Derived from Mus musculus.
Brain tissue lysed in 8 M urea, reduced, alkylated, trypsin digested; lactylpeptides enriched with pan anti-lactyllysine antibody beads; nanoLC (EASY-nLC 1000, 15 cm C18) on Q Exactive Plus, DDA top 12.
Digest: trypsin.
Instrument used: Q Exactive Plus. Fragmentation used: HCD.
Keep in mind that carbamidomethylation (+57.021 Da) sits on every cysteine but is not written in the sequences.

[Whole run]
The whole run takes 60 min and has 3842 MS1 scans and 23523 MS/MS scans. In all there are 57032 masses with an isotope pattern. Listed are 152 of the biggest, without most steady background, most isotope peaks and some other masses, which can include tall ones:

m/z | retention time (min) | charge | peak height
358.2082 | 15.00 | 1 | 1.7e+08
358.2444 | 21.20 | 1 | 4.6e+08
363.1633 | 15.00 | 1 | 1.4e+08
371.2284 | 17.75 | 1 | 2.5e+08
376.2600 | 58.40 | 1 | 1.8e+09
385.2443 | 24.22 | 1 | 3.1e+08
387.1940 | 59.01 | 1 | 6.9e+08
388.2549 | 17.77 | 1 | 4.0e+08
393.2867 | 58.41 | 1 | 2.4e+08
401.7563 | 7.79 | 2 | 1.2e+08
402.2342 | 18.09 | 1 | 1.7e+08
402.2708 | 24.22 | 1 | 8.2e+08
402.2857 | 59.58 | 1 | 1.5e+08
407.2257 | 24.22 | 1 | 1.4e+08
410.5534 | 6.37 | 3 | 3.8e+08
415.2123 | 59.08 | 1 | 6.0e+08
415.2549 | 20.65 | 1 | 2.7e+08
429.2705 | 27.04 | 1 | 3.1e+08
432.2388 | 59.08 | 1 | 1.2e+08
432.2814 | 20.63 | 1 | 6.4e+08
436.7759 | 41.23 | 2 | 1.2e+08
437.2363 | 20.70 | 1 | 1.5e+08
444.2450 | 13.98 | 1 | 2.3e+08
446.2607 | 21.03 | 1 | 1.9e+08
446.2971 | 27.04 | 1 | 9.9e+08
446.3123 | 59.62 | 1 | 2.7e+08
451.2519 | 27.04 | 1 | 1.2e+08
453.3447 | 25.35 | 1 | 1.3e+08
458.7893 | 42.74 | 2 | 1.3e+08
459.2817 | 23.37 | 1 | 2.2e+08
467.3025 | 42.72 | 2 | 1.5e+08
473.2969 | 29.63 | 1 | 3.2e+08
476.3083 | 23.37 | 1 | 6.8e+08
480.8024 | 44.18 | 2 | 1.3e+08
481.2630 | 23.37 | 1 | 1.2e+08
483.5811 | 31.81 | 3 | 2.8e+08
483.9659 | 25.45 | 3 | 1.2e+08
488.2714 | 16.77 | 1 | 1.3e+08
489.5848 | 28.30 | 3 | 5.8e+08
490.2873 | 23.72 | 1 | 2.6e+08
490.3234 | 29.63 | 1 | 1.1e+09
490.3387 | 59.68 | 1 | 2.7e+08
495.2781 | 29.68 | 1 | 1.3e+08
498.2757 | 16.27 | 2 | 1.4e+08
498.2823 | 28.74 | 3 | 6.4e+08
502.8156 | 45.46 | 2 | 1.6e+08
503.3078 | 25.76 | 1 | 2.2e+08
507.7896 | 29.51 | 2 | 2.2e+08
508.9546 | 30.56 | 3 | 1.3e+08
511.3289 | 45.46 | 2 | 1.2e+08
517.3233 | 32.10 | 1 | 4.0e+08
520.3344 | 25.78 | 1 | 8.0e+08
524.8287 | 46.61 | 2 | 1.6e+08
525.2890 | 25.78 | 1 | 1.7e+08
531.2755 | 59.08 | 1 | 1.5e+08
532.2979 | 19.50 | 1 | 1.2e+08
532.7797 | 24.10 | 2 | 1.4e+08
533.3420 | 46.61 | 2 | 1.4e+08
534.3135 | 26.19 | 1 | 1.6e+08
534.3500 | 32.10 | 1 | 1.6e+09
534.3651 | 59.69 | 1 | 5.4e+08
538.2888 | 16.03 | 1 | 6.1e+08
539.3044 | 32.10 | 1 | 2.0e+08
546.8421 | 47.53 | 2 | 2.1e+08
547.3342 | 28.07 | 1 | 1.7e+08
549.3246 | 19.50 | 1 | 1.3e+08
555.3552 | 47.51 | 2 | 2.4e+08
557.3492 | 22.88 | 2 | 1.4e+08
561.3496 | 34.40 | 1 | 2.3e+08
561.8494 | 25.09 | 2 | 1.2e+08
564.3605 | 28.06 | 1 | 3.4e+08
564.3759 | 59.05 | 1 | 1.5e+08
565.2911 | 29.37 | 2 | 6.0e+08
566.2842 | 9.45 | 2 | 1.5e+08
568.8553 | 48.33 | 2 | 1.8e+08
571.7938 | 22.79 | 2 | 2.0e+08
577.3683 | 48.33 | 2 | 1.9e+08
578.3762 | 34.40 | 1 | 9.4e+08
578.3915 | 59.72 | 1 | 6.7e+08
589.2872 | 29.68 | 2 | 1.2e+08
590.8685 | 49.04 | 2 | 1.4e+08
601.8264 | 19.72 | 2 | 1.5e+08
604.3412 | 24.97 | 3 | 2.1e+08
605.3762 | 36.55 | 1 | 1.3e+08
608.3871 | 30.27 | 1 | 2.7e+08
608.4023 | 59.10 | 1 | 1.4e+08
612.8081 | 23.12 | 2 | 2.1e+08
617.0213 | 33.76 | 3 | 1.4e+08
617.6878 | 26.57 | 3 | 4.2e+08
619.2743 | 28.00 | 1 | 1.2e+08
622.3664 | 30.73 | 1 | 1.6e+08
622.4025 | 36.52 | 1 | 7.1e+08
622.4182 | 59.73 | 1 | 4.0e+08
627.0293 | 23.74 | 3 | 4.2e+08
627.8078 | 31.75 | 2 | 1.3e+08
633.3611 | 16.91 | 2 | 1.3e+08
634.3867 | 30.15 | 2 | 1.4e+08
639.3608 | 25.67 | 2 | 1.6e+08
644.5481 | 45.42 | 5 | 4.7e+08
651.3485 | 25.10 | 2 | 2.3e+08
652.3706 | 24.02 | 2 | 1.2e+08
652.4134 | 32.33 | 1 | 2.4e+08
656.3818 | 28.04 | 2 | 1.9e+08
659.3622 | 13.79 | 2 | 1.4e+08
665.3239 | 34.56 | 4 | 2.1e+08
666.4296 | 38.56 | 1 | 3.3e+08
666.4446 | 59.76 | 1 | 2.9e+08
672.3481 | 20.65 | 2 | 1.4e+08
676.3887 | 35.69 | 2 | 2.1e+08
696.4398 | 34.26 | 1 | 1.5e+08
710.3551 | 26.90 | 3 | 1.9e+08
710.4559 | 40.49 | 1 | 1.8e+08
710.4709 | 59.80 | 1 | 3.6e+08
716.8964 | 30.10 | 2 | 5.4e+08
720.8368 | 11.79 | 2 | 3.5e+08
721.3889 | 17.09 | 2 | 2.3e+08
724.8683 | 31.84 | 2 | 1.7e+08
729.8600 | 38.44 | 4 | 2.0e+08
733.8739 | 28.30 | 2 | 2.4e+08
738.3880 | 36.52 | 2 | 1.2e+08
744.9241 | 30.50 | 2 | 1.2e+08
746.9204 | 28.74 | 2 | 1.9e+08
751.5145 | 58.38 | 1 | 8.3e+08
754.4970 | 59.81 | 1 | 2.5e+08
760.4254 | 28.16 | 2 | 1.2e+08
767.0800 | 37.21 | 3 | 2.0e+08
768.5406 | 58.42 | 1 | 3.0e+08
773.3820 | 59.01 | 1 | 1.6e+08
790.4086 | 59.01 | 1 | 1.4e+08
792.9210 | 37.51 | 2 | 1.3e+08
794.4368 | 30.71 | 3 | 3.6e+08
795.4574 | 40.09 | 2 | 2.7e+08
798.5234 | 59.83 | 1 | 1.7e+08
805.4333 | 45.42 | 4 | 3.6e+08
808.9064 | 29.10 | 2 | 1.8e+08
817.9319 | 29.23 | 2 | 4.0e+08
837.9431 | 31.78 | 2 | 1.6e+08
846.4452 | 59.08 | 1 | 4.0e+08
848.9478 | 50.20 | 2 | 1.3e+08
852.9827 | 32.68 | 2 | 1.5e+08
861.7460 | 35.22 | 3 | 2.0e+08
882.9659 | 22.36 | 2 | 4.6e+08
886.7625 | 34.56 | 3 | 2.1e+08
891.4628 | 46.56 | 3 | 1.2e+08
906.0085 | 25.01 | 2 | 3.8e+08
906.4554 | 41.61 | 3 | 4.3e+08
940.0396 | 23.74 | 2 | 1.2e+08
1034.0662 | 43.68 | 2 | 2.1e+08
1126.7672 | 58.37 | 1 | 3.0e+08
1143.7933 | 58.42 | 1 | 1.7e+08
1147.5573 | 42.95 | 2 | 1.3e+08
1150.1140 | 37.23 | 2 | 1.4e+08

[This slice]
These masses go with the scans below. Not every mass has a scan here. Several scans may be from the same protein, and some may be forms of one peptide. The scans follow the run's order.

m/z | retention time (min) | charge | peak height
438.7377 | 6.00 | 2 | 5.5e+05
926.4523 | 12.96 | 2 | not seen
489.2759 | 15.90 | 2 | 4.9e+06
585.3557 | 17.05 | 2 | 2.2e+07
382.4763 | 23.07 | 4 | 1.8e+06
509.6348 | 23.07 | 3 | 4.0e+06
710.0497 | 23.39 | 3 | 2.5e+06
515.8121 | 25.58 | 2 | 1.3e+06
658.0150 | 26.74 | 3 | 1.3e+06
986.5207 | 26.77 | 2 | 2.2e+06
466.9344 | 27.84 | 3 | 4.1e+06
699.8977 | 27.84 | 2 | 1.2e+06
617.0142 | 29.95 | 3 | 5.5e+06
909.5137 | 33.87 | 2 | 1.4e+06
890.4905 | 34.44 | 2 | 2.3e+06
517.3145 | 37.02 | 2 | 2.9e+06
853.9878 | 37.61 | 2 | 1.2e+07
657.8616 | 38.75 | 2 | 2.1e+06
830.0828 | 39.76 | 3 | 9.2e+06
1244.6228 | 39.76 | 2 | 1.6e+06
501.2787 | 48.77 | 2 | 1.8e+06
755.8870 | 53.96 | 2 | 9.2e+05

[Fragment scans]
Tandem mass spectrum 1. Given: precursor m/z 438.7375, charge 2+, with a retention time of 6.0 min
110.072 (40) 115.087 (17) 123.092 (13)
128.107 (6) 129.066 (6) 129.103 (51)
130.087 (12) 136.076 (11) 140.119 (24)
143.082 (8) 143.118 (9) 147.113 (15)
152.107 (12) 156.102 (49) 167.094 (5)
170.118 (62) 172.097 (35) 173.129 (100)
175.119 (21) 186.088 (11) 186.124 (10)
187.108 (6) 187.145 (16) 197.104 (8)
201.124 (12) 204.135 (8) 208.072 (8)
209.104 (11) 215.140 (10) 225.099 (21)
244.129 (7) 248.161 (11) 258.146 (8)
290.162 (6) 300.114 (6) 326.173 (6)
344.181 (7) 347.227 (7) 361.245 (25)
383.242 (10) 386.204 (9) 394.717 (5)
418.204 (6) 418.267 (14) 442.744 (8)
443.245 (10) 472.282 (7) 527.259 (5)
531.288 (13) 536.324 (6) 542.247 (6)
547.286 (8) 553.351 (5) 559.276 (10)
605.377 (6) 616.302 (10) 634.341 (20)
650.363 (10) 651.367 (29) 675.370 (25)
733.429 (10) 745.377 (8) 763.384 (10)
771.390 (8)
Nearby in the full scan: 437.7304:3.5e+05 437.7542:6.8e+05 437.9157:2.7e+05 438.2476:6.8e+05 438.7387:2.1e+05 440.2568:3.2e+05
Putative peptide: IESEK(hib)GK - tentative, 40%
Fragment assignments:
y1-H2O	129.103
y5	634.341
y1	147.113
y3	418.267
y1-NH3	130.087
a2	215.140
y2-H2O	186.124
y6	763.384
y6-H2O	745.377
y2	204.135
y2-NH3	187.108

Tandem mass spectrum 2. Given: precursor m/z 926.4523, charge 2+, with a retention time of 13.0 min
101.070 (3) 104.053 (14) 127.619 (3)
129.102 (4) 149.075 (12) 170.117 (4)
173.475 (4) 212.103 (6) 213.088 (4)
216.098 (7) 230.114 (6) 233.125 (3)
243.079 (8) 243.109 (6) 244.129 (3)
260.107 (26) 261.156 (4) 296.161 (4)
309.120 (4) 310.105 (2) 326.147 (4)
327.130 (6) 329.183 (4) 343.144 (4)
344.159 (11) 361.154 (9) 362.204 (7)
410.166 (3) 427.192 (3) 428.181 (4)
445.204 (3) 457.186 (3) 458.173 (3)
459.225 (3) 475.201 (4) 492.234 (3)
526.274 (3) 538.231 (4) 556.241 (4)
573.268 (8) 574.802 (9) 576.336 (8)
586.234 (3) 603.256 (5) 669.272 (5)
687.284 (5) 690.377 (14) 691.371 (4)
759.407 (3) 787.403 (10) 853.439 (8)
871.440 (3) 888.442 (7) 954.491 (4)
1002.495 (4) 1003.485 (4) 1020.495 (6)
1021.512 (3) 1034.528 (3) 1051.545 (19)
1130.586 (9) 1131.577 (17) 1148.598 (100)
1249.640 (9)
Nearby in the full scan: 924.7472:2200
Putative peptide: MQTNQTPPTYNK(hib)TNK - good, 90%
Fragment assignments:
y9	1148.598
b2	260.107
y8	1051.545
y9-NH3	1131.577
y5	690.377
imm(M)	104.053
internal QTN	344.159
internal PPTYNK(hib)	787.403
y10	1249.640
y9-H2O	1130.586
b3	361.154
y9++	574.802
b2-NH3	243.079
internal PPTYN	573.268
y6	853.439
y4	576.336
y3	362.204
internal TN	216.098
internal NQ	243.109
internal QT-H2O	212.103
internal QT	230.114
b5	603.256
b6-NH3	687.284
b3-H2O	343.144
y1-H2O	129.102
internal QTN-H2O	326.147
b4	475.201
internal NK(hib)	329.183
y7	954.491
internal TPP	296.161
y2	261.156
b5-NH3	586.234
imm(Q)	101.070
internal TNQT	445.204
y8++	526.274
internal PPTY	459.225
b4-H2O	457.186
b4-NH3	458.173
y2-NH3	244.129

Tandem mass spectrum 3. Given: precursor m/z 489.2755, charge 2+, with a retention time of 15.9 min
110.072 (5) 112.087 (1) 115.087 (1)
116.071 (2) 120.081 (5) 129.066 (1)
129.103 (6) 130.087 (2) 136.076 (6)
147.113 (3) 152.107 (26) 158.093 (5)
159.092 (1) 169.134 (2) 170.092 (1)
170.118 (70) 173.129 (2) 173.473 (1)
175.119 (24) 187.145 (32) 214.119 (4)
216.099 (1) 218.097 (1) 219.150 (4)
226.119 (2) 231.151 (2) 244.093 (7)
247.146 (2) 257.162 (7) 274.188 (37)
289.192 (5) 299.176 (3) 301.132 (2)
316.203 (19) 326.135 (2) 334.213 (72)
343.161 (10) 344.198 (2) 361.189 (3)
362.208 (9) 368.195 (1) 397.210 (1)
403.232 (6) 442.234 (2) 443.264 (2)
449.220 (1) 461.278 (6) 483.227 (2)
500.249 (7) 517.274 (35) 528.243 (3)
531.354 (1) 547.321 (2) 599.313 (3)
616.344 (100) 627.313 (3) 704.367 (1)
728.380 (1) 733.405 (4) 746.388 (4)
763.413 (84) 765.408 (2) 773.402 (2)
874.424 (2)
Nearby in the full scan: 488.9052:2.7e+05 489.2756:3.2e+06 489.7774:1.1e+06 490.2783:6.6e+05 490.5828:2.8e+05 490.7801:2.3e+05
Putative peptide: K(hib)FVNEVR - good, 90%
Fragment assignments:
y5	616.344
y6	763.413
a2	334.213
y2	274.188
y4	517.274
a1	187.145
y1	175.119
internal VNE	343.161
b2	362.208
internal NE	244.093
y2-NH3	257.162
y4-NH3	500.249
b3	461.278
y3	403.232
y1-NH3	158.093
imm(F)	120.081
internal FV-CO	219.150
internal VN	214.119
y6-NH3	746.388
y5-NH3	599.313
internal FVN	361.189
b3-H2O	443.264
internal VNEV	442.234
b2-H2O	344.198
internal FV	247.146
b5	704.367
internal NE-CO	216.099
imm(R-NH3)	112.087

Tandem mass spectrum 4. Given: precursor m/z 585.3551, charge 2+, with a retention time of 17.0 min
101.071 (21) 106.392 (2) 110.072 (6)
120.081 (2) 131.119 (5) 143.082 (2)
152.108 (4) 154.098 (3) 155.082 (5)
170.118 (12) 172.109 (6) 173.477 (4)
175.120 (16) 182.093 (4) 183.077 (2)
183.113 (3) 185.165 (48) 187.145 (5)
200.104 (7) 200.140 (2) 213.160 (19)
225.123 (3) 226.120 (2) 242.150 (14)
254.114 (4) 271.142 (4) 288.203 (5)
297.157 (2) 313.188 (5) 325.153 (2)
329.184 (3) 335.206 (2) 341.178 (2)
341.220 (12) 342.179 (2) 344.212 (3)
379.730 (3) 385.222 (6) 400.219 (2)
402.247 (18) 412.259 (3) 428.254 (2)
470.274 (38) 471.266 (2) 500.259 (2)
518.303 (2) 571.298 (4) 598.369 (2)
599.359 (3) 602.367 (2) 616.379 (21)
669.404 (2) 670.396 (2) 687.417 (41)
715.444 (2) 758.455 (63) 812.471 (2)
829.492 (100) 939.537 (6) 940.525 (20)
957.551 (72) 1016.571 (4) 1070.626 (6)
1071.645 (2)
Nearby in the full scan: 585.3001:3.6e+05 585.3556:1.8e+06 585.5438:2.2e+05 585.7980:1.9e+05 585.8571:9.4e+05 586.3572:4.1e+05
Putative peptide: VLQAAAK(hib)NIR - good, 90%
Fragment assignments:
y7	829.492
y8	957.551
y6	758.455
a2	185.165
y5	687.417
imm(Q)	101.071
y4	616.379
y8-NH3	940.525
b2	213.160
y3	402.247
y1	175.120
internal LQ	242.150
b3	341.220
internal QA	200.104
internal QA-CO	172.109
y9	1070.626
y3-NH3	385.222
y2	288.203
internal LQA	313.188
internal QAA	271.142
y4-NH3	599.359
y5++	344.212
internal K(hib)N	329.184
y6++	379.730
b4	412.259
internal AA	143.082
internal QAAA	342.179
y5-NH3	670.396
internal AK(hib)N	400.219
y4-H2O	598.369
y7-NH3	812.471
internal AAAK(hib)	428.254

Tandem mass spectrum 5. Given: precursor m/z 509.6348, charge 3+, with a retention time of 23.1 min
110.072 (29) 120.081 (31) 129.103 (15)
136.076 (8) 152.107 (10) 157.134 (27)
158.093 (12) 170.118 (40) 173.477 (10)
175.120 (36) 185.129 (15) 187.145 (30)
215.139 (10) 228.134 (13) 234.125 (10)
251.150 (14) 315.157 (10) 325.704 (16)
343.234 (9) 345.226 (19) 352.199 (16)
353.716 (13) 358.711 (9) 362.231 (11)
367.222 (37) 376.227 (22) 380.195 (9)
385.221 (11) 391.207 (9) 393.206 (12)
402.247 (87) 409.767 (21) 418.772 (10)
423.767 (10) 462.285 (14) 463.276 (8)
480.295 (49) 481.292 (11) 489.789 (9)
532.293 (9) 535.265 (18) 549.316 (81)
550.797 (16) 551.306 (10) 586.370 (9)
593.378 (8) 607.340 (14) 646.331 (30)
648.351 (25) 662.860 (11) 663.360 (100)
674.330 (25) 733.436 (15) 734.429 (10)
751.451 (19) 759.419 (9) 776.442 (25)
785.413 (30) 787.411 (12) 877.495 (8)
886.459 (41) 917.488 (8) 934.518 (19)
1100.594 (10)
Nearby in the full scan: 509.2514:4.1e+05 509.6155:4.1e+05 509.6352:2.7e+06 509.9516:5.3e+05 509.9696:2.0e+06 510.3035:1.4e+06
Putative peptide: KK(hib)HLGTLNFGGIR - fair, 70% / K(hib)KHLGTLNFGGIR - speculative, 20%
These differ only in where the modification sits.
Fragment assignments, assuming the first:
y6	663.360
y4	402.247
y5	549.316
b3	480.295
b6-H2O++	367.222
y1	175.120
imm(F)	120.081
internal TL-CO	187.145
y6-NH3	646.331
imm(H)	110.072
y7	776.442
b6++	376.227
y3	345.226
y9	934.518
b6	751.451
internal K(hib)H	352.199
b5++	325.704
b6-H2O	733.436
internal HL	251.150
b3-H2O	462.285
internal LN	228.134
y1-NH3	158.093
y4-NH3	385.221
b6-NH3	734.429
b7-H2O++	423.767
internal TL	215.139
y7-NH3	759.419
y5-NH3	532.293
b2	343.234
b8++	489.789
y9-NH3	917.488
y8	877.495
b4	593.378

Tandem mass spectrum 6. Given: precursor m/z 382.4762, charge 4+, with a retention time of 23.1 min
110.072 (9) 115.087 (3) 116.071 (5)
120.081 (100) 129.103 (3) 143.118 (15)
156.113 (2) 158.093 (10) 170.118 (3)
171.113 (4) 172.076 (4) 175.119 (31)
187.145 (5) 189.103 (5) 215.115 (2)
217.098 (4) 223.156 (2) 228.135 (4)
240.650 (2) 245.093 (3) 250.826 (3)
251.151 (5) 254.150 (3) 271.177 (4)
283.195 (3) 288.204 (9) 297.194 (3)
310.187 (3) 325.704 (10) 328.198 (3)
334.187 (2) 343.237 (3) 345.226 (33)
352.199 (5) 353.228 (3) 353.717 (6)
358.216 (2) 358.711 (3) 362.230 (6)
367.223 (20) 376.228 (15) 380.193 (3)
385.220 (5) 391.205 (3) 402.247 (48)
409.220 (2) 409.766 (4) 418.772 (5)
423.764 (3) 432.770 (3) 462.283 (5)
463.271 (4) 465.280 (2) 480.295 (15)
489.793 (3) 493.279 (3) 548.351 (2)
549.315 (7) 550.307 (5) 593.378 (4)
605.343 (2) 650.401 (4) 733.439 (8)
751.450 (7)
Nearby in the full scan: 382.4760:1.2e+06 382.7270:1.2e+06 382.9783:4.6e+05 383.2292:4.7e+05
Putative peptide: KK(hib)HLGTLNFGGIR - fair, 75% / K(hib)KHLGTLNFGGIR - speculative, 10%
These differ only in where the modification sits.
Fragment assignments, assuming the first:
imm(F)	120.081
y4	402.247
y3	345.226
y1	175.119
b6-H2O++	367.223
b3	480.295
internal LG-CO	143.118
b6++	376.228
b5++	325.704
y1-NH3	158.093
y2	288.204
imm(H)	110.072
b6-H2O	733.439
b6	751.450
y5	549.315
internal K(hib)H	352.199
b3-H2O	462.283
b6+++	251.151
y4-NH3	385.220
internal LN	228.135
y2-NH3	271.177
b4	593.378
internal LG	171.113
b5	650.401
b3-NH3	463.271
y3-NH3	328.198
b7-H2O++	423.764
b7++	432.770
b8++	489.793
b2	343.237
b4++	297.194
b3++	240.650
internal K(hib)HL	465.280
internal HLGT	409.220

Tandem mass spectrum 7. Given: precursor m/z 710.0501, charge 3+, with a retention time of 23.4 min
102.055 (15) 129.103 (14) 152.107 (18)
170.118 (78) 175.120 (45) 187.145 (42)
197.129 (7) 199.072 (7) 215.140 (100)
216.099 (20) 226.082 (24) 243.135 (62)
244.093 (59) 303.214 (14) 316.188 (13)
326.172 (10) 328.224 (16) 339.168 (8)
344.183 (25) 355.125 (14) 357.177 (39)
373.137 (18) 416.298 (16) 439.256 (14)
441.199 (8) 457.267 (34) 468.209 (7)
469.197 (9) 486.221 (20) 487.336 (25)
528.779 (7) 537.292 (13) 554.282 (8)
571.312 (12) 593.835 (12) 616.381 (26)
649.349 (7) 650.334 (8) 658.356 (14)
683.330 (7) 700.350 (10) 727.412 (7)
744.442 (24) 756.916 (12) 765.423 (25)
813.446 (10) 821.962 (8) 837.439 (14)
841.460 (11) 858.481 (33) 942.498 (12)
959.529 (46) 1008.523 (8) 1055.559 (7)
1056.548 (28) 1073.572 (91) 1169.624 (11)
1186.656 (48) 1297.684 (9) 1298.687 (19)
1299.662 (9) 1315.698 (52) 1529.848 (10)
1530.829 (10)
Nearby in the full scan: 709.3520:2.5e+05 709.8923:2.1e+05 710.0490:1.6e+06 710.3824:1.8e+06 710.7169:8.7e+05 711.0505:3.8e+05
Putative peptide: IENELK(hib)EINTNQEALKR - good, 90%
Fragment assignments:
a2	215.140
y9	1073.572
b2	243.135
internal EN	244.093
y11	1315.698
y10	1186.656
y8	959.529
y1	175.120
b3	357.177
internal ELK(hib)	457.267
y7	858.481
y9-NH3	1056.548
y5	616.381
internal K(hib)E	344.183
y4	487.336
y12++	765.423
y6	744.442
internal EN-H2O	226.082
b4	486.221
internal NT	216.099
y11-NH3	1298.687
internal ENE	373.137
internal LK(hib)	328.224
y3	416.298
imm(E)	102.055
internal ELK(hib)-H2O	439.256
y11++	658.356
y2	303.214
internal ENE-H2O	355.125
internal K(hib)E-CO	316.188
y9++	537.292
internal NELK(hib)	571.312
y10++	593.835
y8-NH3	942.498
y12-NH3++	756.916
y7-NH3	841.460
b9	1169.624
internal K(hib)E-H2O	326.172
y12	1529.848
b6	813.446
y11-H2O	1297.684
b4-NH3	469.197
y13++	821.962
b3-H2O	339.168
y9-NH3++	528.779
b4-H2O	468.209
y6-NH3	727.412
y11-H2O++	649.349
b8	1055.559

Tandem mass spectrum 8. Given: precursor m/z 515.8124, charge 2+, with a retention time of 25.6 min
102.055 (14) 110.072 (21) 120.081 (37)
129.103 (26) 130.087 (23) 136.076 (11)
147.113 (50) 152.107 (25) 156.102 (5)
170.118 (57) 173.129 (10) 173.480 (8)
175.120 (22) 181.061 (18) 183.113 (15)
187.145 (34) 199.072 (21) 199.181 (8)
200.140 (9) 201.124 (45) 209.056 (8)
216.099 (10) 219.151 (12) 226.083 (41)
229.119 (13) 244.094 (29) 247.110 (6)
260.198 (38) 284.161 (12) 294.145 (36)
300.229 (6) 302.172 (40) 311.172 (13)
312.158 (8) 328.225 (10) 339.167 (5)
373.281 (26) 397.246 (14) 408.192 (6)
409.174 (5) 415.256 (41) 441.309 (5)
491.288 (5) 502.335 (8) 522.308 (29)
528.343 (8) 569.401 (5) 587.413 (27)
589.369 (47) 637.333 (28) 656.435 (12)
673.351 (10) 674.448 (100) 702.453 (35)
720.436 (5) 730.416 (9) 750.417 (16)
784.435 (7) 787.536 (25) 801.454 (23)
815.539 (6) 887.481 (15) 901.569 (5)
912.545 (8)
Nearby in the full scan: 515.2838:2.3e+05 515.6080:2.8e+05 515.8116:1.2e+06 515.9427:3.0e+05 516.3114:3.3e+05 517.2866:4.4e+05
Putative peptide: ENISK(hib)LLK - good, 90%
Fragment assignments:
y5	674.448
y1	147.113
b2-H2O	226.083
internal ISK(hib)	415.256
y2	260.198
b2	244.094
y4	587.413
y1-H2O	129.103
y3	373.281
y6	787.536
y1-NH3	130.087
a1	102.055
internal ISK(hib)-H2O	397.246
y5-H2O	656.435
a2	216.099
internal ISK(hib)L	528.343
y4-H2O	569.401
b3-H2O	339.167
y7	901.569
internal K(hib)LL	441.309

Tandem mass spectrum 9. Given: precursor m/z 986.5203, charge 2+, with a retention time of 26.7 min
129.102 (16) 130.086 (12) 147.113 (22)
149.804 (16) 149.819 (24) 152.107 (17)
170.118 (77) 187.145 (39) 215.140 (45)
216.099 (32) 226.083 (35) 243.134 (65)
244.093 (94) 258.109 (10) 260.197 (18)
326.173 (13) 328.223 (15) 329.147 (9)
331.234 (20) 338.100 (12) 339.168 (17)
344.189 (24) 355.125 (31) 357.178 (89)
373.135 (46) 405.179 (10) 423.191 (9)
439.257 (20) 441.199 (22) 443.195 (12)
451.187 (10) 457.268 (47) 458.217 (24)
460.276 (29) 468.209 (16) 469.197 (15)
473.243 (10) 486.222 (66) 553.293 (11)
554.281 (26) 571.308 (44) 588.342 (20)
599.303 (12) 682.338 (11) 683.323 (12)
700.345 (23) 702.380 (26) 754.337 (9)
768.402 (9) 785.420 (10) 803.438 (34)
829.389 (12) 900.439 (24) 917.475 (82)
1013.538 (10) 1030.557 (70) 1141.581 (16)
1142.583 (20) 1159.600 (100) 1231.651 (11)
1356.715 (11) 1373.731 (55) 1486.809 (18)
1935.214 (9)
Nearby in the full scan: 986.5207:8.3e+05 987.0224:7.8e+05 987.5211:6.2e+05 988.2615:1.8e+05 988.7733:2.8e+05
Compared with scan 7, the neutral mass is about 156.10 Da lighter. Shared peaks include that scan's b2, b3 and b4. Shifted by that mass: scan 7's y2 to 147.113 (y1 here), y3 to 260.197 (y2 here), y4 to 331.234 (y3 here), y5 to 460.276 (y4 here), y6 to 588.342 (y5 here).
Putative peptide: IENELK(hib)EINTNQEALK - good, 90%
Fragment assignments:
y10	1159.600
internal EN	244.093
b3	357.178
y8	917.475
y9	1030.557
b4	486.222
b2	243.134
y11	1373.731
internal ELK(hib)	457.268
internal ENE	373.135
a2	215.140
y5-NH3	571.308
internal EN-H2O	226.083
y7	803.438
internal NT	216.099
internal ENE-H2O	355.125
y4	460.276
y6	702.380
y8-NH3	900.439
y1	147.113
y3	331.234
y5	588.342
y10-NH3	1142.583
internal ELK(hib)-H2O	439.257
y2	260.197
y12	1486.809
b3-H2O	339.168
y1-H2O	129.102
y10-H2O	1141.581
b4-H2O	468.209
b4-NH3	469.197
internal LK(hib)	328.223
y1-NH3	130.086
b5	599.303
y11-NH3	1356.715
internal QE	258.109
y7-H2O	785.420
y9-NH3	1013.538
internal QEA	329.147

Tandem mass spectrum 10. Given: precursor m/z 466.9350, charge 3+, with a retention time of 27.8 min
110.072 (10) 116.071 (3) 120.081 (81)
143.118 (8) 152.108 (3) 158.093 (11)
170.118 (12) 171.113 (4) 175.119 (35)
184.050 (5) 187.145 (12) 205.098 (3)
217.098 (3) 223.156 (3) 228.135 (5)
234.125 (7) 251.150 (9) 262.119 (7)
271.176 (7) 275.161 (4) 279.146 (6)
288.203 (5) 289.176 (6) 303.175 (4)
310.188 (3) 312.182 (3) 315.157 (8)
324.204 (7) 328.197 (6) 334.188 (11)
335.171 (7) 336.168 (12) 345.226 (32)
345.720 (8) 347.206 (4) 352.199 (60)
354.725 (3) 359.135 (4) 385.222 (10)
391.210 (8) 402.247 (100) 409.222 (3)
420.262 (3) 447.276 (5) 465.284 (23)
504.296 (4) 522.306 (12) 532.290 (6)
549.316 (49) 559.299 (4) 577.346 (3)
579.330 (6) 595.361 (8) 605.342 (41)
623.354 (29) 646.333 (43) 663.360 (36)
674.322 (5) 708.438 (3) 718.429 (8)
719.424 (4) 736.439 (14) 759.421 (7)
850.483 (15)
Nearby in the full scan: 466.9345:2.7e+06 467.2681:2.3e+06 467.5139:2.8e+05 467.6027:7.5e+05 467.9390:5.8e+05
Putative peptide: K(hib)HLGTLNFGGIR - good, 90%
Fragment assignments:
y4	402.247
imm(F)	120.081
b2	352.199
y5	549.316
y6-NH3	646.333
b5-H2O	605.342
y6	663.360
y1	175.119
y3	345.226
b5	623.354
b3	465.284
b7	850.483
b6	736.439
b4	522.306
a1	187.145
y1-NH3	158.093
b2-H2O	334.188
imm(H)	110.072
y4-NH3	385.222
internal HL	251.150
b6-H2O	718.429
internal LG-CO	143.118
a5	595.361
internal NF-CO	234.125
internal NF	262.119
a2	324.204
y7-NH3	759.421
y2-NH3	271.176
b2-NH3	335.171
y5-NH3	532.290
y3-NH3	328.197
internal LN	228.135
y2	288.203
b3-H2O	447.276
internal LG	171.113
b4-H2O	504.296
b5-H2O++	303.175
y5++	275.161
a6	708.438
b5++	312.182
internal HL-CO	223.156
internal FG	205.098
internal HLGT	409.222

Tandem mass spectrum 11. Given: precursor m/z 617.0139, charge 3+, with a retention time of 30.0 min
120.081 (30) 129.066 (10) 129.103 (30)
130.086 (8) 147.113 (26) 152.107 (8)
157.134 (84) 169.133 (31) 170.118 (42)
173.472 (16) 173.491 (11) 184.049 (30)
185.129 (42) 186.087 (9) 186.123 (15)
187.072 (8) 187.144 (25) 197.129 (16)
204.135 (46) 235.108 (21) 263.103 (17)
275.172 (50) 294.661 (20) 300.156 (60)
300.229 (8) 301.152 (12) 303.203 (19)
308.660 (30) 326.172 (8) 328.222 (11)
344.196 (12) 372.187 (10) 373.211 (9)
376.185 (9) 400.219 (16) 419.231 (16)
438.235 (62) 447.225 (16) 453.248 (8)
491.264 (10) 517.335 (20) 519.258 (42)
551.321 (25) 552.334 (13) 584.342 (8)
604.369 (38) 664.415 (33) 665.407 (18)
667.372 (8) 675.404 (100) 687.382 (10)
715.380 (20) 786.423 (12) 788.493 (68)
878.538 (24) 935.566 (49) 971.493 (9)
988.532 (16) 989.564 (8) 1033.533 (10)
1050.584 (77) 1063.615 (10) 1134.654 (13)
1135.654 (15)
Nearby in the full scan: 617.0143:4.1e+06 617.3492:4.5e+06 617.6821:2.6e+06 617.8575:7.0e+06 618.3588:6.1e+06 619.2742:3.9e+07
Putative peptide: GKDAFPVAGQK(hib)LIYAGK - good, 90%
Fragment assignments:
y4	438.235
y3	275.172
y2	204.135
b5	519.258
internal K(hib)LIY	604.369
b6++	308.660
imm(F)	120.081
y1-H2O	129.103
y1	147.113
y5	551.321
y7	878.538
b7	715.380
internal GQK(hib)	400.219
b2	186.123
y10 M+1	1135.654
y10	1134.654
b8	786.423
b3	301.152
a4	344.196
b4	372.187
a5	491.264
a7	687.382
y9	1063.615
b10	971.493
y8-NH3	989.564
y1-NH3	130.086
internal PVAGQ	453.248

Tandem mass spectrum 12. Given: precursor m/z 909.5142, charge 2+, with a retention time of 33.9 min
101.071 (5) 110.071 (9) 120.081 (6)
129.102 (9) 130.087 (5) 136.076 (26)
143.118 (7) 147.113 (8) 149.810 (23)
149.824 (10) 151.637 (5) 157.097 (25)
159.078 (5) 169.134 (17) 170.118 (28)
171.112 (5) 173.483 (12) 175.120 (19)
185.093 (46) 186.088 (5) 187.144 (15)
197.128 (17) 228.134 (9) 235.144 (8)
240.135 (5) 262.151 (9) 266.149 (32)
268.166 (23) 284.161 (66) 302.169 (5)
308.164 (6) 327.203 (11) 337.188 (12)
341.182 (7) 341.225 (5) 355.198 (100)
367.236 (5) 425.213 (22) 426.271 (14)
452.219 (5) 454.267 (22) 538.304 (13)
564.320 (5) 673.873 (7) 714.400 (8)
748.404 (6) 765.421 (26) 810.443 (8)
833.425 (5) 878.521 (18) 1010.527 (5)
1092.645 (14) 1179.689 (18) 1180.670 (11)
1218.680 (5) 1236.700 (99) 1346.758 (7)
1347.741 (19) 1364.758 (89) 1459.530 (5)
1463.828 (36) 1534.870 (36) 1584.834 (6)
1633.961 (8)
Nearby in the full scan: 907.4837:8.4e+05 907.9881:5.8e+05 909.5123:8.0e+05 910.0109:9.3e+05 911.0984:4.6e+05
Putative peptide: SPVAVQGSK(hib)INLIYSR - good, 90%
Fragment assignments:
b4	355.198
y10	1236.700
y11	1364.758
b3	284.161
b2	185.093
y13	1534.870
y12	1463.828
b3-H2O	266.149
imm(Y)	136.076
y6	765.421
a2	157.097
internal PVA	268.166
b5	454.267
y3	425.213
y11-NH3	1347.741
y1	175.120
y9	1179.689
y7	878.521
internal PV-CO	169.134
internal PV	197.128
a5	426.271
y8	1092.645
y4	538.304
b4-H2O	337.188
a4	327.203
y2	262.151
internal VQ	228.134
internal VA-CO	143.118
y11-H2O++	673.873
y11-H2O	1346.758
y6-NH3	748.404
b6-H2O	564.320
imm(Q)	101.071
internal VA	171.112
internal PVAV	367.236
internal QG	186.088
y10-H2O	1218.680

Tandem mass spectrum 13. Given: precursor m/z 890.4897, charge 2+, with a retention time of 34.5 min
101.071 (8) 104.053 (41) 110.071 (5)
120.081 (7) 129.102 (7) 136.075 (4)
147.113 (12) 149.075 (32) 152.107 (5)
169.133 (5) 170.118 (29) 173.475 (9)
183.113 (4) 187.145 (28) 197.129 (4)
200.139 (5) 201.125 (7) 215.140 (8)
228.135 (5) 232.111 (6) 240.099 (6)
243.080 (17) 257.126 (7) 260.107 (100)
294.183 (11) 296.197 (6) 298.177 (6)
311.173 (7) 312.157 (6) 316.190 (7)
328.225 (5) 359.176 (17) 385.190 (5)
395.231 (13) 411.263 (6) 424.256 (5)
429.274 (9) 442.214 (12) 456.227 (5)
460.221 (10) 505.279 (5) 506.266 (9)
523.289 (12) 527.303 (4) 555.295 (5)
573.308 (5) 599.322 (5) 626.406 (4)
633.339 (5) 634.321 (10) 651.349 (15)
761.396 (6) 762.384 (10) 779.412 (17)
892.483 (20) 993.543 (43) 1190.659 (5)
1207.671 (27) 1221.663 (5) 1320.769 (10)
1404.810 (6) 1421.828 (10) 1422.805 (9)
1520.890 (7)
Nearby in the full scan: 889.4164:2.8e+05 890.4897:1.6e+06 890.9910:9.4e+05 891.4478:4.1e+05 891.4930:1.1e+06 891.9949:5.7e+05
Putative peptide: MQVTLK(hib)TLQQQTFK - good, 90%
Fragment assignments:
b2	260.107
y8	993.543
imm(M)	104.053
internal TL-CO	187.145
y9	1207.671
y7	892.483
y6	779.412
b2-NH3	243.080
b3	359.176
y5	651.349
y3	395.231
b4-H2O	442.214
y4	523.289
y1	147.113
y2	294.183
y6-NH3	762.384
b4	460.221
y10	1320.769
y11	1421.828
y5-NH3	634.321
y4-NH3	506.266
internal TLK(hib)	429.274
imm(Q)	101.071
internal TL	215.140
internal VT	201.125
y12	1520.890
y1-H2O	129.102
imm(F)	120.081
internal K(hib)T	316.190
internal QQ	257.126
y6-H2O	761.396
internal TLK(hib)-H2O	411.263
internal K(hib)T-H2O	298.177
a2	232.111
internal QV-CO	200.139
y9-NH3	1190.659
y5-H2O	633.339
internal QV	228.135
b5-H2O	555.295
b5	573.308
internal LK(hib)	328.225
y4-H2O	505.279
internal VT-H2O	183.113
internal TL-H2O	197.129

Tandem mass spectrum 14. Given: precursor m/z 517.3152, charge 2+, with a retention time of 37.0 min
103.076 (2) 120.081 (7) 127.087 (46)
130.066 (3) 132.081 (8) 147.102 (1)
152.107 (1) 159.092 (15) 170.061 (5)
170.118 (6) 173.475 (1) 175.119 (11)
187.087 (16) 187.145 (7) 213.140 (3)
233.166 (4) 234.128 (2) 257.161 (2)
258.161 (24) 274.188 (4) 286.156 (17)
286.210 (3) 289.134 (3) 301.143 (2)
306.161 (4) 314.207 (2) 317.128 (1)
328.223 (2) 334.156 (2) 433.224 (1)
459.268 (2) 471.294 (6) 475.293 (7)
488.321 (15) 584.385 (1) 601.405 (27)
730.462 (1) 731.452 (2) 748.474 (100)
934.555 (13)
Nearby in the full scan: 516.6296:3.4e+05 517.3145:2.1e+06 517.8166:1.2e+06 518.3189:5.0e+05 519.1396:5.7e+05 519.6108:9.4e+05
Putative peptide: VWFIK(hib)VR - good, 90%
Fragment assignments:
y5	748.474
y4	601.405
a2	258.161
b2	286.156
y3	488.321
imm(W)	159.092
y6	934.555
y1	175.119
internal FIK(hib)	475.293
imm(F)	120.081
y3-NH3	471.294
y2	274.188
internal WF-CO	306.161
internal IK(hib)	328.223
y6-NH3++	459.268
internal WF	334.156
y5-NH3	731.452
y2-NH3	257.161
internal K(hib)V	314.207
b3	433.224

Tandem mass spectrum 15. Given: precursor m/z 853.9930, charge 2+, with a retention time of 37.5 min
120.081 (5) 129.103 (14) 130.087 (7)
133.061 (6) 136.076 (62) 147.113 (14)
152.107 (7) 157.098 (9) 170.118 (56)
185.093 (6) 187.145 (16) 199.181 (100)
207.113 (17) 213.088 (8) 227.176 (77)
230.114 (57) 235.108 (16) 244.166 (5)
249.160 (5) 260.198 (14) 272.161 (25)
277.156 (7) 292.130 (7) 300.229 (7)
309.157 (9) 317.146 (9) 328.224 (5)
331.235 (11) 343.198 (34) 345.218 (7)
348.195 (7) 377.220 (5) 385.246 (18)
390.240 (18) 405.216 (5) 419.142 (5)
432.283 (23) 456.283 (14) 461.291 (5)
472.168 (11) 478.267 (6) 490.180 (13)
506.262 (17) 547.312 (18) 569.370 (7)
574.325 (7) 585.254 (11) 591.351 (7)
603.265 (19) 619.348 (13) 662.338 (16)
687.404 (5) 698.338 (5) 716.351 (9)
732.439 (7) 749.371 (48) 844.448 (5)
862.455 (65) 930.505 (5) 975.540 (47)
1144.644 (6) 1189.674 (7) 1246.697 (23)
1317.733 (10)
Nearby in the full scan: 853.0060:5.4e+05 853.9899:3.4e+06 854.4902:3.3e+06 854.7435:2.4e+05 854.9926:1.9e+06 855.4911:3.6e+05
Putative peptide: LIYAGK(hib)ILSDDTALK - good, 90%
Fragment assignments:
a2	199.181
b2	227.176
y8	862.455
imm(Y)	136.076
y7	749.371
y9	975.540
internal AGK(hib)	343.198
internal GK(hib)	272.161
y11	1246.697
y4	432.283
y5	547.312
b3	390.240
internal GK(hib)I	385.246
internal YA-CO	207.113
internal YAGK(hib)	506.262
internal YA	235.108
y6	662.338
y2	260.198
internal AGK(hib)I	456.283
y1	147.113
y1-H2O	129.103
y3	331.235
y12	1317.733
b6	732.439
internal YAG	292.130
internal K(hib)I-CO	300.229
internal IYA	348.195
internal IY	277.156
y10	1189.674
y1-NH3	130.087
internal IY-CO	249.160
internal GK(hib)-CO	244.166
internal K(hib)I	328.224
internal SDDT	419.142
internal IYAG	405.216
y8-H2O	844.448

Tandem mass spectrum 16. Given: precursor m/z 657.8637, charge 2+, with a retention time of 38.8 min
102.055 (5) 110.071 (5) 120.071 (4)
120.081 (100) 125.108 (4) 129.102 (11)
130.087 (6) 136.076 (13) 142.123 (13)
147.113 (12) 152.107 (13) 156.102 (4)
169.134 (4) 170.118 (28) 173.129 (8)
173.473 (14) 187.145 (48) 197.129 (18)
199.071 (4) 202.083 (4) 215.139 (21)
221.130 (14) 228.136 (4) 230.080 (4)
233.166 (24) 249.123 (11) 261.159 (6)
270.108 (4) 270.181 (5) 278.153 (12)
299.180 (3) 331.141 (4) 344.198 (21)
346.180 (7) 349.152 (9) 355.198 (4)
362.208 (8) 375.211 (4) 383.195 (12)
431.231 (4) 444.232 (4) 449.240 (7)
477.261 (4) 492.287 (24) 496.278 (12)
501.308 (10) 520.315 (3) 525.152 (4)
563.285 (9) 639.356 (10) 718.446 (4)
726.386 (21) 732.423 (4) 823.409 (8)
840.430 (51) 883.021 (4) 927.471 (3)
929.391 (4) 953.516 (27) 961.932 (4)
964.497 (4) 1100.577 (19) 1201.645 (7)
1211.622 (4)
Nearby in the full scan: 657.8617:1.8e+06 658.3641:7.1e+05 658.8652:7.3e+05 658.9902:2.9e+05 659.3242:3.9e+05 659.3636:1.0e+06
Putative peptide: LTFLNSFK(hib)MK - good, 90%
Fragment assignments:
imm(F)	120.081
y6	840.430
a2	187.145
y7	953.516
y3	492.287
internal FL-CO	233.166
y5	726.386
b3-H2O	344.198
b2	215.139
y8	1100.577
b2-H2O	197.129
internal TF-CO	221.130
y1	147.113
y2	278.153
internal TF	249.123
y1-H2O	129.102
y4	639.356
internal NSF	349.152
internal NSFK(hib)	563.285
b3	362.208
y6-NH3	823.409
internal SFK(hib)	449.240
internal K(hib)M	346.180
internal FL	261.159
y1-NH3	130.087
internal NSF-H2O	331.141
internal NS	202.083
internal LN	228.136
internal SFK(hib)-H2O	431.231
y7++	477.261

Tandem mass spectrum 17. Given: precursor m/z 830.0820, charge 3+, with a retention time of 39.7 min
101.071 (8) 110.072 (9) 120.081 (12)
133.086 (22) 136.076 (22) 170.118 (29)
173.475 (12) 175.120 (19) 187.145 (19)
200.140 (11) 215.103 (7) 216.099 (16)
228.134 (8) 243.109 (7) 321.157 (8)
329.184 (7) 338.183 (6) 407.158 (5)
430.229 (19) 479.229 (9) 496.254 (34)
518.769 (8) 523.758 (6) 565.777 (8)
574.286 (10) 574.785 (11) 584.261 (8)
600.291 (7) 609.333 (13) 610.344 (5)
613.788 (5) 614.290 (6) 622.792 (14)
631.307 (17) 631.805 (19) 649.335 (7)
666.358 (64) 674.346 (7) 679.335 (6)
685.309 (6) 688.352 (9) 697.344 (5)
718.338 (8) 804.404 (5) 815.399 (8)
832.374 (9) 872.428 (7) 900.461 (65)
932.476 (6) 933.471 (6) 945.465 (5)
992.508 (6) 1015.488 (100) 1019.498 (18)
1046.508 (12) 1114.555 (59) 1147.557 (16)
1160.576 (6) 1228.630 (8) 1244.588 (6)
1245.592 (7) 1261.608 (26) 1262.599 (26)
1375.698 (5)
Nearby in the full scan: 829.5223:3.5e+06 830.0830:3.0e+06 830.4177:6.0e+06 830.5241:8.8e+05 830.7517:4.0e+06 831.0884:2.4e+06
Putative peptide: TNK(hib)FTHGFQNIVDAYGIGTYR - good, 90%
Fragment assignments:
y9	1015.488
y8	900.461
y6	666.358
y10	1114.555
y4	496.254
b10	1261.608
imm(Y)	136.076
b3	430.229
y1	175.120
b10++ M+1	631.805
b8	1019.498
b10++	631.307
b9	1147.557
b2	216.099
b10-NH3++	622.792
y5	609.333
imm(F)	120.081
internal NI-CO	200.140
b9++ M+1	574.785
b9++	574.286
y4-NH3	479.229
imm(H)	110.072
y2-NH3	321.157
imm(Q)	101.071
internal NI	228.134
internal NK(hib)	329.184
y6-NH3	649.335
internal VD	215.103
b7	872.428
internal QN	243.109
y2	338.183
b11-NH3++	679.335
internal DAYG	407.158

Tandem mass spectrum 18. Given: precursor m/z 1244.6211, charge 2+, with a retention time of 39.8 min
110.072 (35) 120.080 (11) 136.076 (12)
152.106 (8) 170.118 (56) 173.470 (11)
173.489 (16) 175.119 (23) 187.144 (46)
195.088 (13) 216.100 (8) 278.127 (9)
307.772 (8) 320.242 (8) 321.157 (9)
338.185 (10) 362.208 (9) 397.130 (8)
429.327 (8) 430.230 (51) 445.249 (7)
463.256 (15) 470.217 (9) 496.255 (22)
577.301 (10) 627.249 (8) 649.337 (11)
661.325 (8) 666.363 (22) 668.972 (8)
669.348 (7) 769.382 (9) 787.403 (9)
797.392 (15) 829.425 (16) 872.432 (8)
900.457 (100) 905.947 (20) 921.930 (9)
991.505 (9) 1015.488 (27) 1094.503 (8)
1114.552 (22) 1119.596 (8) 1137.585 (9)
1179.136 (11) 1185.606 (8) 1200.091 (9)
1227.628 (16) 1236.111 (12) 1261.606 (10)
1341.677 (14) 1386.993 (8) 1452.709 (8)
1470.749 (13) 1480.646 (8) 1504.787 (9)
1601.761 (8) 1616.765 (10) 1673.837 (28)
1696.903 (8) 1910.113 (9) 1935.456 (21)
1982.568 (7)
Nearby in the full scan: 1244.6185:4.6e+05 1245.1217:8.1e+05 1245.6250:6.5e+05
The same neutral mass as scan 17, in a different charge state and at about the same time. Recurring here: that scan's b10, y1, y2, y4, y6, y8, y9 and y10.
Putative peptide: TNK(hib)FTHGFQNIVDAYGIGTYR - good, 90%
Fragment assignments:
y8	900.457
b3	430.230
imm(H)	110.072
y15	1673.837
y9	1015.488
y1	175.119
y4	496.255
y10	1114.552
y6	666.363
y16++	905.947
y11	1227.628
y7	829.425
b6-H2O	797.392
internal K(hib)FT	463.256
y12	1341.677
internal HG	195.088
imm(Y)	136.076
parent-NH3++	1236.111
y6-NH3	649.337
imm(F)	120.080
b4	577.301
y2	338.185
b10	1261.606
internal HGFQ	470.217
internal K(hib)F	362.208
y2-NH3	321.157
b7	872.432
b5-NH3	661.325
b2	216.100
y13-NH3	1452.709
internal K(hib)FT-H2O	445.249

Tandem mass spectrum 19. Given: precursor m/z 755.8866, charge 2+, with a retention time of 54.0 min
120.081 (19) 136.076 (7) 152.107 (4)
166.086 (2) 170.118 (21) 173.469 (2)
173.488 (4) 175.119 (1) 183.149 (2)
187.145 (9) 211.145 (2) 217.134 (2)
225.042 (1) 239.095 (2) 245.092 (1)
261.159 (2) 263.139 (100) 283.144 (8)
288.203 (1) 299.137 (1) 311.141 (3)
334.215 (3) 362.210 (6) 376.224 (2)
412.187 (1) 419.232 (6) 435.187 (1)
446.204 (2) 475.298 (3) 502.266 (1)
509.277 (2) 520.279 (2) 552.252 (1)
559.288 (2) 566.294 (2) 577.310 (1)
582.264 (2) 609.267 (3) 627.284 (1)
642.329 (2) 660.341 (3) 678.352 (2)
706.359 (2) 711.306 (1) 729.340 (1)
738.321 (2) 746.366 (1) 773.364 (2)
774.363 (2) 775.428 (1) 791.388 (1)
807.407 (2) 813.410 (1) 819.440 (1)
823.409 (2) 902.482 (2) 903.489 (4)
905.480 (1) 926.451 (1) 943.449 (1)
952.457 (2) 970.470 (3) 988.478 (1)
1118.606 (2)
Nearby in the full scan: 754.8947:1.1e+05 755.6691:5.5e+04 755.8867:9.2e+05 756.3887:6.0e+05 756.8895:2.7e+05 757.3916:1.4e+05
Putative peptide: FYTGTGFK(hib)FLPF - good, 90%
Fragment assignments:
y2	263.139
imm(F)	120.081
a2	283.144
imm(Y)	136.076
internal GFK(hib)	419.232
internal FK(hib)	362.210
internal FK(hib)-CO	334.215
b8-H2O	970.470
b2	311.141
b6-H2O	609.267
y3	376.224
internal FK(hib)F	509.277
y1	166.086
internal TGFK(hib)	520.279
internal FL	261.159
internal LP	211.145
internal LP-CO	183.149
b8	988.478
b6	627.284
b5-H2O	552.252
b3	412.187

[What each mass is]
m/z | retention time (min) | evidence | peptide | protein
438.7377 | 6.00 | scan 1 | IESEK(hib)GK (only a guess) | Rad23b (or a close relative), if the peptide is right
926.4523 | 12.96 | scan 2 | MQTNQTPPTYNK(hib)TNK | Atp6v0a1
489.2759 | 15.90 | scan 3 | K(hib)FVNEVR | Atp6v0a1 (or a close relative)
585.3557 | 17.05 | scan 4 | VLQAAAK(hib)NIR | Atp6v0a1
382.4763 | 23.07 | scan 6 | KK(hib)HLGTLNFGGIR (site uncertain) | Atp6v0a1
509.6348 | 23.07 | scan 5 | KK(hib)HLGTLNFGGIR (site uncertain) | Atp6v0a1
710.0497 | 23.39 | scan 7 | IENELK(hib)EINTNQEALKR | Atp6v0a1
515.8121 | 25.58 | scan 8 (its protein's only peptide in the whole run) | ENISK(hib)LLK | Edc4 (rests on one peptide)
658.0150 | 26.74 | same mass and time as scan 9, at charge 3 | IENELK(hib)EINTNQEALK | Atp6v0a1
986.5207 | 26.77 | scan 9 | IENELK(hib)EINTNQEALK | Atp6v0a1
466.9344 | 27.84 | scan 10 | K(hib)HLGTLNFGGIR | Atp6v0a1
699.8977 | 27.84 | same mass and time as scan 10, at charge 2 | K(hib)HLGTLNFGGIR | Atp6v0a1
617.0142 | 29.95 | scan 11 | GKDAFPVAGQK(hib)LIYAGK | Rad23b
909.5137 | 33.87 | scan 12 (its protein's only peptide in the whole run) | SPVAVQGSK(hib)INLIYSR | Ech1 (rests on one peptide)
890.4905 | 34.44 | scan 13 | MQVTLK(hib)TLQQQTFK | Rad23b
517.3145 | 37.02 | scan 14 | VWFIK(hib)VR | Atp6v0a1
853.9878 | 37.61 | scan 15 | LIYAGK(hib)ILSDDTALK | Rad23b
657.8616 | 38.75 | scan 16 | LTFLNSFK(hib)MK | Atp6v0a1 (or a close relative)
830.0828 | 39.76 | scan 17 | TNK(hib)FTHGFQNIVDAYGIGTYR | Atp6v0a1
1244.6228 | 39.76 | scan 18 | TNK(hib)FTHGFQNIVDAYGIGTYR | Atp6v0a1
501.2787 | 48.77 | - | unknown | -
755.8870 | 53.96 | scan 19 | FYTGTGFK(hib)FLPF | Atp6v0a1

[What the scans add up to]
- Scans 2, 3, 4, 5, 6, 7, 9, 10, 14, 16, 17, 18 and 19: 11 peptides of V-type proton ATPase 116 kDa subunit a 1 (Atp6v0a1, Q9Z1G4). These scans cover residues 50-56, 104-120, 289-305, 362-394, 537-546, 673-685 and 816-827 of its 839 residues. 2 of the peptides could also come from a close relative.
- Scans 11, 13 and 15: 3 peptides of UV excision repair protein RAD23 homolog B (Rad23b, P54728). These scans cover residues 1-14 and 35-60 of its 416 residues. Scan 1 may belong here too.